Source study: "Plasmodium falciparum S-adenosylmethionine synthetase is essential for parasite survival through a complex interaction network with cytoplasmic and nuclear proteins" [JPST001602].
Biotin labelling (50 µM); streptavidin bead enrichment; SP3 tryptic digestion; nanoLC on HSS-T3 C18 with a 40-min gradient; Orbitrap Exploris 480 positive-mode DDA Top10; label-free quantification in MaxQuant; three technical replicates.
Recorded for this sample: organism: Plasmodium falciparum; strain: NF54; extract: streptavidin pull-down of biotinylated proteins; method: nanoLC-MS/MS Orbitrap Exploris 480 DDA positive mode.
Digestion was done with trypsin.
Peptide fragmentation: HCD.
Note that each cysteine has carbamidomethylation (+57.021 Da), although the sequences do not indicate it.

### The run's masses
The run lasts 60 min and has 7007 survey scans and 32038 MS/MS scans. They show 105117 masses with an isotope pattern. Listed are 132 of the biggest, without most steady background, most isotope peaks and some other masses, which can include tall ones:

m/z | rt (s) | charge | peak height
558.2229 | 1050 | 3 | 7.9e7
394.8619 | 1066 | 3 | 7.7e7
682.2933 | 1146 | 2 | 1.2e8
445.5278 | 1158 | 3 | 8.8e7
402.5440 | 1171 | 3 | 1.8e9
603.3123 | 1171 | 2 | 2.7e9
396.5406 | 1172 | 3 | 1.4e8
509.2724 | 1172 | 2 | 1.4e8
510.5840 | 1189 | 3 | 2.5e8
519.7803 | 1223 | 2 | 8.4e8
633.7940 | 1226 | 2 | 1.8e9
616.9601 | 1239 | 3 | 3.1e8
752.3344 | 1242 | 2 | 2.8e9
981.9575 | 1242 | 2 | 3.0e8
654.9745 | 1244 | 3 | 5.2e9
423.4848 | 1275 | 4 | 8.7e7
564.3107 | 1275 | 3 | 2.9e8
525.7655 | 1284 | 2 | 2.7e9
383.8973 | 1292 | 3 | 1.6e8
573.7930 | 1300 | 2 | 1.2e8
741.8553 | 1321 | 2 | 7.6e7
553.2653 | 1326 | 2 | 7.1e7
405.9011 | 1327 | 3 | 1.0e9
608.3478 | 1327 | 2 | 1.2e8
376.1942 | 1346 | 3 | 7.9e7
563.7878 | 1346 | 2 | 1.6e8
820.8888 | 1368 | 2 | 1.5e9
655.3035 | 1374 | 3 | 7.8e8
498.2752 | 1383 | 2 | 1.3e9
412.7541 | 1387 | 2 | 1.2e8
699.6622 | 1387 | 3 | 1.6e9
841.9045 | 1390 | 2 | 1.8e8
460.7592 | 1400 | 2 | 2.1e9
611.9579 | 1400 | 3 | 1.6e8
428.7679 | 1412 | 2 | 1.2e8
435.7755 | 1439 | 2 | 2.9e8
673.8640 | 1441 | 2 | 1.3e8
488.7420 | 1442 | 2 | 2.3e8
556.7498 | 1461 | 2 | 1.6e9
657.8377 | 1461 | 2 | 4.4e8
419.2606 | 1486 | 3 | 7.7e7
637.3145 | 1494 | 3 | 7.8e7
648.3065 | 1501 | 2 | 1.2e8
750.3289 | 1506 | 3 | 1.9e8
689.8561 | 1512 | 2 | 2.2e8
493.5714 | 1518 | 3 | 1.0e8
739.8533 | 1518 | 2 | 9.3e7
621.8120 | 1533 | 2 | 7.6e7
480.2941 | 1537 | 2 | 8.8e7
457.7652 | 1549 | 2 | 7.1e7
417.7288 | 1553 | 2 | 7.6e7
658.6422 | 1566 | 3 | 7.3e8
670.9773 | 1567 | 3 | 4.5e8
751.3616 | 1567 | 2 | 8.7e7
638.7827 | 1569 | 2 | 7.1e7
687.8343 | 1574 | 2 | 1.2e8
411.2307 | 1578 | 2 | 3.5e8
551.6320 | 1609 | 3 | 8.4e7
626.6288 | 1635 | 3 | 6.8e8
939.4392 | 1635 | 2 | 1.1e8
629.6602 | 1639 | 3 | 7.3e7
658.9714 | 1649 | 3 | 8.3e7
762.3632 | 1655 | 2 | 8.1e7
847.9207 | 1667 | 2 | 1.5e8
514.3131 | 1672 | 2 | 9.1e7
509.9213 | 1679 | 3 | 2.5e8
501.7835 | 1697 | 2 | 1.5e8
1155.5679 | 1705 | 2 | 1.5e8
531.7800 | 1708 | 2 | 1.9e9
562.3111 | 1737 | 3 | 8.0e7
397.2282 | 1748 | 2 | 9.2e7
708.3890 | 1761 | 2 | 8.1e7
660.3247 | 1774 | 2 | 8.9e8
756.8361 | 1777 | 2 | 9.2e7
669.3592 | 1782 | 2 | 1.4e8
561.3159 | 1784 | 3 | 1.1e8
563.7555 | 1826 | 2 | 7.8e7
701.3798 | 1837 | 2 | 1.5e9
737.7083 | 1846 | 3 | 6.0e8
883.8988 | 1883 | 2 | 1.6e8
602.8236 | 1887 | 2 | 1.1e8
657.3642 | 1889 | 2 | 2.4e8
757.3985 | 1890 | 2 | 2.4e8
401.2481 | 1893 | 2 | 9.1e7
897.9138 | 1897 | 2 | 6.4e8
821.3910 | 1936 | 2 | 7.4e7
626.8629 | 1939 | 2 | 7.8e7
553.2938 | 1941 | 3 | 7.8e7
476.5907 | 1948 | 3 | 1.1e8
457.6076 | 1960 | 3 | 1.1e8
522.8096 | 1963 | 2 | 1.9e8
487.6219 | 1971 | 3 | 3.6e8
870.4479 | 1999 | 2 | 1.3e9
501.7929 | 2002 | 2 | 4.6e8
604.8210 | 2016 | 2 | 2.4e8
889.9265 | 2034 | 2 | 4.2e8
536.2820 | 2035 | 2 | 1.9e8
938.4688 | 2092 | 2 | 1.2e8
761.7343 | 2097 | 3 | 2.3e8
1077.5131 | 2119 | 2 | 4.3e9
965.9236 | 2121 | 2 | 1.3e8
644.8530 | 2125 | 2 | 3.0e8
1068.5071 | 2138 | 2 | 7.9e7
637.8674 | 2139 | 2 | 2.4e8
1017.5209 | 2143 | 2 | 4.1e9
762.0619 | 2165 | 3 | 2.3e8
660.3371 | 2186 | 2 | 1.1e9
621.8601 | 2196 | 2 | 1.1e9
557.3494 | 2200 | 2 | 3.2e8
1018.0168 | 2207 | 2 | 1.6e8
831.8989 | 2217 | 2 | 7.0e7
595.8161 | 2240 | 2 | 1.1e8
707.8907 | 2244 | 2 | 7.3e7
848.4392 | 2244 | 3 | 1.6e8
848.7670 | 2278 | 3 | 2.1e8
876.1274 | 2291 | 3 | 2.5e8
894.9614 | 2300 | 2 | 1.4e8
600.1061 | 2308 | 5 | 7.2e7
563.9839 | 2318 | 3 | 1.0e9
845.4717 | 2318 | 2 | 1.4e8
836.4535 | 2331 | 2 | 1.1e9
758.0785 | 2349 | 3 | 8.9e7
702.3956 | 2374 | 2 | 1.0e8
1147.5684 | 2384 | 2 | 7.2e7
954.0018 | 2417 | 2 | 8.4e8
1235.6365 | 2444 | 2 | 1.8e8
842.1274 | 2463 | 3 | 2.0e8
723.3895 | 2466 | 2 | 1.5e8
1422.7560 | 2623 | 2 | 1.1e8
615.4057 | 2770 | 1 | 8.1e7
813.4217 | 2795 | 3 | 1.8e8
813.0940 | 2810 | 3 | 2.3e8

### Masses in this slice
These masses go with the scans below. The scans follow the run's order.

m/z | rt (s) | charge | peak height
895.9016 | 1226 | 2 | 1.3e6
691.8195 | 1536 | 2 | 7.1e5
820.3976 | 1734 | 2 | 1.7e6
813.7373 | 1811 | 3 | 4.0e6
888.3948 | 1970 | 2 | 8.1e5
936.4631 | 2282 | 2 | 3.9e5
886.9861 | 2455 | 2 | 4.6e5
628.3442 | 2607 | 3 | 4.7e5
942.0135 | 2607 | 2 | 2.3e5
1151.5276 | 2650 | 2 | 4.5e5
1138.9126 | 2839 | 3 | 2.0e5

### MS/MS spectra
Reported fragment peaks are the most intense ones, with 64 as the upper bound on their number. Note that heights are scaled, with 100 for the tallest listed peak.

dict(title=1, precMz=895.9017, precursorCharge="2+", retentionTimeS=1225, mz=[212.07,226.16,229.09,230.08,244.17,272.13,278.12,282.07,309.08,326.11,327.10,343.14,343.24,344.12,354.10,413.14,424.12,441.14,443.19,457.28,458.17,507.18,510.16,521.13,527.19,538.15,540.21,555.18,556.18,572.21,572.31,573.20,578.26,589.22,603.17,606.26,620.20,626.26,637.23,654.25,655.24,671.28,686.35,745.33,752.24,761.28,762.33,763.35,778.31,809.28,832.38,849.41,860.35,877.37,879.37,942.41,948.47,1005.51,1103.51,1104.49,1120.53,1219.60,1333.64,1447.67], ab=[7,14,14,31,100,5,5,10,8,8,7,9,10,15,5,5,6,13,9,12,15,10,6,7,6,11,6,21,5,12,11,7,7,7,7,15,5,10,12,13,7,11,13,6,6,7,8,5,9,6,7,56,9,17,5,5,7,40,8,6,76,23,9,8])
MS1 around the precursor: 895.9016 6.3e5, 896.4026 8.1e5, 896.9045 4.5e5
Candidate: NDNNNVDGVYNDNVPK
Assignment confidence: 0.99
Explained peaks: 244.17 y2 | 343.24 y3 | 457.28 y4 | 572.31 y5 | 686.35 y6 | 849.41 y7 | 948.47 y8 | 1005.51 y9 | 1120.53 y10 | 1219.60 y11 | 1333.64 y12 | 1447.67 y13 | 230.08 b2 | 344.12 b3 | 458.17 b4 | 572.21 b5 | 671.28 b6 | 942.41 b9 | 226.16 y2-H2O | 832.38 y7-NH3 | 1103.51 y10-NH3 | 212.07 b2-H2O | 326.11 b3-H2O | 327.10 b3-NH3 | 441.14 b4-NH3 | 555.18 b5-NH3 | 654.25 b6-NH3 | 229.09 NN internal | 272.13 VDG internal | 278.12 YN internal | 343.14 NNN internal | 443.19 NNVD internal | 507.18 YNDN internal

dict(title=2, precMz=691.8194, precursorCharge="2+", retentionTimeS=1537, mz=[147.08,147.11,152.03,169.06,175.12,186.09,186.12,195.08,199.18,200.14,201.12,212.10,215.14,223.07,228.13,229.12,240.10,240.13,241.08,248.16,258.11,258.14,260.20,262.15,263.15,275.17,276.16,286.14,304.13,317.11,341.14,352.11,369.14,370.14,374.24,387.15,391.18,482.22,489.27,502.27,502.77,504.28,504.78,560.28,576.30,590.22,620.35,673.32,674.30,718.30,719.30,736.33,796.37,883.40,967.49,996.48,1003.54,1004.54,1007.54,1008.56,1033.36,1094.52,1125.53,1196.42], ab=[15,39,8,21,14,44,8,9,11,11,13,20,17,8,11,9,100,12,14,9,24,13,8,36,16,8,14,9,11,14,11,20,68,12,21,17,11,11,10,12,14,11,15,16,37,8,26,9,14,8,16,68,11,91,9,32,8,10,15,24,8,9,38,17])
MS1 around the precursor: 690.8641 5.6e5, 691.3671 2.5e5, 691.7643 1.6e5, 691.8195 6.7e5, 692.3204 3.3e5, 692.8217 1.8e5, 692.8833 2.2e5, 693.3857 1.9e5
Candidate: EQELFCSDNLK
Assignment confidence: 0.99
Explained peaks: 147.11 y1 | 260.20 y2 | 374.24 y3 | 489.27 y4 | 576.30 y5 | 736.33 y6 | 883.40 y7 | 996.48 y8 | 1125.53 y9 | 258.11 b2 | 387.15 b3 | 719.30 y6-NH3 | 240.10 b2-H2O | 241.08 b2-NH3 | 369.14 b3-H2O | 482.22 b4-H2O | 200.14 NL-CO internal | 228.13 NL internal | 317.11 SDN internal

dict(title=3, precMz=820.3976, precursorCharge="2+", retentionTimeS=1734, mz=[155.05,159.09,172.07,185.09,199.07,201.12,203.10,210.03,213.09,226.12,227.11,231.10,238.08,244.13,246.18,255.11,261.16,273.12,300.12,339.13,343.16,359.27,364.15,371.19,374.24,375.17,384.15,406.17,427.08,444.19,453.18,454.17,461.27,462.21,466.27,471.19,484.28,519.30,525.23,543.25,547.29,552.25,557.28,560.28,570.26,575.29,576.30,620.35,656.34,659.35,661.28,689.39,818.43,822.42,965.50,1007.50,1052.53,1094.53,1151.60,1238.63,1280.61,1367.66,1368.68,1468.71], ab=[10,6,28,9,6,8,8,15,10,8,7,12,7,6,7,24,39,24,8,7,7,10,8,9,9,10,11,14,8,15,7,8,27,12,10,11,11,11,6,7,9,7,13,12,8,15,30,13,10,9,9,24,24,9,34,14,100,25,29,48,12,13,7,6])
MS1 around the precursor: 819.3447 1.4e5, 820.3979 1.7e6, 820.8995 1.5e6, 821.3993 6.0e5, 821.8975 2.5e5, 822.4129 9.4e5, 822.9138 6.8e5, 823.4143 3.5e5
Candidate: GNTESVSFEIDSINK
Assignment confidence: 0.99
Explained peaks: 261.16 y2 | 374.24 y3 | 461.27 y4 | 576.30 y5 | 689.39 y6 | 818.43 y7 | 965.50 y8 | 1052.53 y9 | 1151.60 y10 | 1238.63 y11 | 1468.71 y13 | 172.07 b2 | 273.12 b3 | 244.13 y2-NH3 | 155.05 b2-NH3 | 255.11 b3-H2O | 384.15 b4-H2O | 471.19 b5-H2O | 570.26 b6-H2O | 201.12 SI internal | 203.10 TE-CO internal | 213.09 TE-H2O internal | 231.10 TE internal | 364.15 SFE internal

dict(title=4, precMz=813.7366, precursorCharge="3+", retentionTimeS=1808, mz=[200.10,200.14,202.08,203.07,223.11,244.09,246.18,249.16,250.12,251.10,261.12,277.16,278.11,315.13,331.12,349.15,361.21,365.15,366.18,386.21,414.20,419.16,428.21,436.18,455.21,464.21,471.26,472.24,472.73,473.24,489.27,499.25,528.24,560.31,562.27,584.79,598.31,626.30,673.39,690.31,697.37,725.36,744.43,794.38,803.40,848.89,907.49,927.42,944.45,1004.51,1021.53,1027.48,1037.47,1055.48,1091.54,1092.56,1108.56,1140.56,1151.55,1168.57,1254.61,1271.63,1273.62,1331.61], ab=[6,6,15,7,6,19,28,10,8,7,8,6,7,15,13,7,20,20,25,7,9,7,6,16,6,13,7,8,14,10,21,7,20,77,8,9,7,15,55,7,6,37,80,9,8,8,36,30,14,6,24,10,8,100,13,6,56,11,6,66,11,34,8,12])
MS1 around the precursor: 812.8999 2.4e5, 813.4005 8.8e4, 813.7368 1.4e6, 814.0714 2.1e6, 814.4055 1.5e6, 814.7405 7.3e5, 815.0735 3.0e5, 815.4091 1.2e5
Candidate: IDHPYVSDQLYSNYAIAQDVK
Assignment confidence: 0.99
Explained peaks: 246.18 y2 | 361.21 y3 | 489.27 y4 | 560.31 y5 | 673.39 y6 | 744.43 y7 | 907.49 y8 | 1021.53 y9 | 1108.56 y10 | 1271.63 y11 | 366.18 b3 | 626.30 b5 | 725.36 b6 | 927.42 b8 | 464.21 b8²⁺ | 1055.48 b9 | 528.24 b9²⁺ | 1168.57 b10 | 584.79 b10²⁺ | 471.26 y4-H2O | 472.24 y4-NH3 | 1004.51 y9-NH3 | 1091.54 y10-NH3 | 1254.61 y11-NH3 | 794.38 b7-H2O | 455.21 b8-H2O²⁺ | 1037.47 b9-H2O | 697.37 a6 | 1027.48 a9 | 1140.56 a10 | 200.10 AQ internal | 202.08 SN internal | 203.07 SD internal | 223.11 YS-CO internal | 244.09 DQ internal | 249.16 LY-CO internal | 250.12 NY-CO internal | 251.10 YS internal | 261.12 PY internal | 277.16 LY internal | 278.11 NY internal | 315.13 AQD internal | 331.12 SDQ internal | 349.15 NYA internal | 365.15 YSN internal | 414.20 AQDV internal | 428.21 IAQD internal | 436.18 SNYA internal | 690.31 PYVSDQ internal

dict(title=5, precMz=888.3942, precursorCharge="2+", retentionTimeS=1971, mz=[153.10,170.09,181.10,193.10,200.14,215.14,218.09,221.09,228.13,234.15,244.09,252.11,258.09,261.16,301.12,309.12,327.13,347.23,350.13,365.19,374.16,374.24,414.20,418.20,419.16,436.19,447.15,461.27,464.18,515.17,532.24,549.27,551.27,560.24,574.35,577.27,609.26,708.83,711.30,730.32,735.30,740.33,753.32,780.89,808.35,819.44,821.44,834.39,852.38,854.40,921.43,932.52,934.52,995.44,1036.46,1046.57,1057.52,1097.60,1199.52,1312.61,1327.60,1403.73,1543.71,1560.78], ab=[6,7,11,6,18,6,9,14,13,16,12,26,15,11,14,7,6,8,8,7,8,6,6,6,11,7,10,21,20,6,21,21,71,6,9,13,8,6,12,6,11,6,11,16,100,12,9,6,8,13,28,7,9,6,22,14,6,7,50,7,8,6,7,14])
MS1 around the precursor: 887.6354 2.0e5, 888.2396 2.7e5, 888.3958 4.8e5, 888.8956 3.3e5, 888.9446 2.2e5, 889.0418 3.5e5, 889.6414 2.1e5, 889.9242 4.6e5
Candidate: YGENIYDIPCPCFK
Assignment confidence: 0.99
Explained peaks: 551.27 y4 | 711.30 y5 | 808.35 y6 | 921.43 y7 | 1036.46 y8 | 1199.52 y9 | 1312.61 y10 | 221.09 b2 | 350.13 b3 | 464.18 b4 | 577.27 b5 | 740.33 b6 | 447.15 b4-NH3 | 560.24 b5-NH3 | 193.10 a2 | 549.27 a5 | 200.14 NI-CO internal | 228.13 NI internal | 244.09 EN internal | 258.09 PC internal | 301.12 GEN internal | 414.20 GENI internal | 515.17 PCPC internal

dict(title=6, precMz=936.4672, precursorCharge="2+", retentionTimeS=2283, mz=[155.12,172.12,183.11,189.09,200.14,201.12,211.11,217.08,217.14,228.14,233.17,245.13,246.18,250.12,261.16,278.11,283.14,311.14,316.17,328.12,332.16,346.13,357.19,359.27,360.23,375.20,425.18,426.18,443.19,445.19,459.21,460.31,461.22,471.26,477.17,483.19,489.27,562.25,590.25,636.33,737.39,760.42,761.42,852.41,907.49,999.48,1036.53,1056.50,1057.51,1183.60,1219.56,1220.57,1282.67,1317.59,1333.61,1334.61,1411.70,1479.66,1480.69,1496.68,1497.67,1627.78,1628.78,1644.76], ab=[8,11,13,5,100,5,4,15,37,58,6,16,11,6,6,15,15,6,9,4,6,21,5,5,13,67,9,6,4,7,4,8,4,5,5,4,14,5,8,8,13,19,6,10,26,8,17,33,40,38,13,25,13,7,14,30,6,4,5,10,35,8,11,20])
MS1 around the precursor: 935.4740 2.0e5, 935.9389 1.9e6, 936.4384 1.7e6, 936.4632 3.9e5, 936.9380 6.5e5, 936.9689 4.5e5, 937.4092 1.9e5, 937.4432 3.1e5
Candidate: MLSEEVFEFGNETLVK
Assignment confidence: 0.90
Explained peaks: 246.18 y2 | 359.27 y3 | 460.31 y4 | 760.42 y7 | 907.49 y8 | 1036.53 y9 | 1183.60 y10 | 1282.67 y11 | 1411.70 y12 | 1627.78 y14 | 245.13 b2 | 332.16 b3 | 590.25 b5 | 443.19 b4-H2O | 217.14 a2 | 562.25 a5 | 328.12 SEE-H2O internal | 346.13 SEE internal | 445.19 SEEV internal | 1628.78 y14 13C

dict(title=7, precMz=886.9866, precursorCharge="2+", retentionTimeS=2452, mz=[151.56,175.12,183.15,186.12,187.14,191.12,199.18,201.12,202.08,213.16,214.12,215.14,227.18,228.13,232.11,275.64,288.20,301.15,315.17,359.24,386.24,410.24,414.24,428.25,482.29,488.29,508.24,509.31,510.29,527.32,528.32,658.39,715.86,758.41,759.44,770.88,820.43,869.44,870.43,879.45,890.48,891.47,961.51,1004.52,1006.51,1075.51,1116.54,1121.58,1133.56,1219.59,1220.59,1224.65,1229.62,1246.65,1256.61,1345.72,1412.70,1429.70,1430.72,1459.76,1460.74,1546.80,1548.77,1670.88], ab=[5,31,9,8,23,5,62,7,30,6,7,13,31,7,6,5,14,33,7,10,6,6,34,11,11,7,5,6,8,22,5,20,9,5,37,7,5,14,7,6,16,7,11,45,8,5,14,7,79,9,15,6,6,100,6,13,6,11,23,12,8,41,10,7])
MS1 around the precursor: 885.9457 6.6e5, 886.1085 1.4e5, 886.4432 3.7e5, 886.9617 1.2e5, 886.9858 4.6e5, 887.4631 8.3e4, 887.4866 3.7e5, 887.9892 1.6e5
Candidate: IISNVLENMTGLEALR
Assignment confidence: 0.99
Explained peaks: 175.12 y1 | 288.20 y2 | 359.24 y3 | 488.29 y4 | 658.39 y6 | 759.44 y7 | 890.48 y8 | 1004.52 y9 | 1133.56 y10 | 1246.65 y11 | 1345.72 y12 | 1459.76 y13 | 1546.80 y14 | 227.18 b2 | 428.25 b4 | 527.32 b5 | 1116.54 y10-NH3 | 1229.62 y11-NH3 | 410.24 b4-H2O | 509.31 b5-H2O | 510.29 b5-NH3 | 199.18 a2 | 186.12 NV-CO internal | 201.12 IS internal | 202.08 SN internal | 213.16 VL internal | 214.12 NV internal | 301.15 SNV internal | 315.17 ISN internal | 414.24 ISNV internal

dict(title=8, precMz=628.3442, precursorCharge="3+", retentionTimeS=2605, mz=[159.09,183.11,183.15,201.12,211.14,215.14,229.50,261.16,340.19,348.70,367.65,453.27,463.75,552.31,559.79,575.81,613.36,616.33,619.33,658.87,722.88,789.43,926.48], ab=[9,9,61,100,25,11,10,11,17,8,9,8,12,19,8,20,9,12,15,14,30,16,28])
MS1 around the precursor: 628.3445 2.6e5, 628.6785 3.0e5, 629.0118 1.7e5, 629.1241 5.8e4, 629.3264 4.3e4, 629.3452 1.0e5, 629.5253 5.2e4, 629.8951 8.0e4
Candidate: DIPIEIYLHAVNIMNK
Assignment confidence: 0.90
Explained peaks: 261.16 y2 | 619.33 y5 | 789.43 y7 | 926.48 y8 | 463.75 y8²⁺ | 722.88 y12²⁺ | 552.31 y14³⁺ | 201.12 a2 | 183.15 IP-CO internal | 211.14 IP internal | 340.19 PIE internal | 453.27 IPIE internal

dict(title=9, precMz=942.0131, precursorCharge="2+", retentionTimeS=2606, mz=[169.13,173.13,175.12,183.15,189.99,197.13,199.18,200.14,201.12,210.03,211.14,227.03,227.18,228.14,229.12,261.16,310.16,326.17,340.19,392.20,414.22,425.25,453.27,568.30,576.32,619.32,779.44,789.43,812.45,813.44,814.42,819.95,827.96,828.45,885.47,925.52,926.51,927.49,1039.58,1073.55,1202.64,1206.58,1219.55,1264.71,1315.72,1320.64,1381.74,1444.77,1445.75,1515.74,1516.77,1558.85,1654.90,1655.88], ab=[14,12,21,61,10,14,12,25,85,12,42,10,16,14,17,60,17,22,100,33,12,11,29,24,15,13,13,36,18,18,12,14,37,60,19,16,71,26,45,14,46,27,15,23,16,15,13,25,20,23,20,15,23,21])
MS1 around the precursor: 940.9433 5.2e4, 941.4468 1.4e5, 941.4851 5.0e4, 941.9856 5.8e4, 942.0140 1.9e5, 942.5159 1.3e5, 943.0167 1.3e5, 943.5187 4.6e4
Same neutral mass as scan 8, in a different charge state and at about the same time. Recurring here: scan 8's y2, y5 and y7.
Candidate: DIPIEIYLHAVNIMNK
Assignment confidence: 0.99
Explained peaks: 261.16 y2 | 392.20 y3 | 619.32 y5 | 789.43 y7 | 1039.58 y9 | 1202.64 y10 | 1315.72 y11 | 1444.77 y12 | 779.44 y13²⁺ | 1654.90 y14 | 827.96 y14²⁺ | 229.12 b2 | 326.17 b3 | 568.30 b5 | 1264.71 b11 | 201.12 a2 | 340.19 PIE internal | 453.27 IPIE internal

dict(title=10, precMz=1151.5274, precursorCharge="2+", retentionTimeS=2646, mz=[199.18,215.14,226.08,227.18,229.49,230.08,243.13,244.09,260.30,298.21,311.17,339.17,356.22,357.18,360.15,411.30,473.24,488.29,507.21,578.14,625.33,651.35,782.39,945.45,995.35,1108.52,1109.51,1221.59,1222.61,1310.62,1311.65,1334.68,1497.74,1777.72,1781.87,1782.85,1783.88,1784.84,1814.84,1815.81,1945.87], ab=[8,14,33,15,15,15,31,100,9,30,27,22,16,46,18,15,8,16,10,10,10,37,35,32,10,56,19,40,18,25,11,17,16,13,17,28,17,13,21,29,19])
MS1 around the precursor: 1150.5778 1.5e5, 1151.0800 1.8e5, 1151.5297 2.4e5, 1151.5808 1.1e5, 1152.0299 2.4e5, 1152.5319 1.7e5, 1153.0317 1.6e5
Candidate: ENIMSDDYLLYYMYNNIK
Assignment confidence: 0.99
Explained peaks: 488.29 y4 | 651.35 y5 | 782.39 y6 | 945.45 y7 | 1108.52 y8 | 1221.59 y9 | 1334.68 y10 | 1497.74 y11 | 1814.84 y14 | 1945.87 y15 | 244.09 b2 | 357.18 b3 | 226.08 b2-H2O | 339.17 b3-H2O | 199.18 LL-CO internal | 227.18 LL internal | 507.21 DDYL internal

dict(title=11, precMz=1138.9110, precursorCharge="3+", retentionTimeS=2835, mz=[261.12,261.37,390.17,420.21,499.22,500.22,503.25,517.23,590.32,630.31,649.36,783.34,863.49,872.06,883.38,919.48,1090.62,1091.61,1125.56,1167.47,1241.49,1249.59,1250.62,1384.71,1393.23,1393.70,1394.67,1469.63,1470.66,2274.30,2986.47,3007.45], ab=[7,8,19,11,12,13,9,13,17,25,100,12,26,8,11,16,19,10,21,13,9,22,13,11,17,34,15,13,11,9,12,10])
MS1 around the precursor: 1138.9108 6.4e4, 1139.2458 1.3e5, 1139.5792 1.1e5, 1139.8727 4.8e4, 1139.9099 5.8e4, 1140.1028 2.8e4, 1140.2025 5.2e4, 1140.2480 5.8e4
Candidate: DISSNIPYVSCFEKDDIDLLNITIPEYIK
Assignment confidence: 0.60
Explained peaks: 649.36 y5 | 863.49 y7 | 1090.62 y9 | 1393.23 y23²⁺ | 517.23 b5 | 630.31 b6 | 1384.71 y23-NH3²⁺ | 499.22 b5-H2O | 261.12 PY internal | 390.17 PEY internal | 503.25 IPEY internal

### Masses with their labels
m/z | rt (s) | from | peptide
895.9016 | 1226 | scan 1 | NDNNNVDGVYNDNVPK
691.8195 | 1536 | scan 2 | EQELFCSDNLK
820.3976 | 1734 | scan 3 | GNTESVSFEIDSINK
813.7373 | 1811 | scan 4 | IDHPYVSDQLYSNYAIAQDVK
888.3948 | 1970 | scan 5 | YGENIYDIPCPCFK
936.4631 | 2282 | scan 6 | MLSEEVFEFGNETLVK
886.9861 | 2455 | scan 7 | IISNVLENMTGLEALR
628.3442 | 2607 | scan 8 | DIPIEIYLHAVNIMNK
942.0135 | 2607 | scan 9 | DIPIEIYLHAVNIMNK
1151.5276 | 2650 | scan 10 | ENIMSDDYLLYYMYNNIK
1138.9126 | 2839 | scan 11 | DISSNIPYVSCFEKDDIDLLNITIPEYIK (uncertain)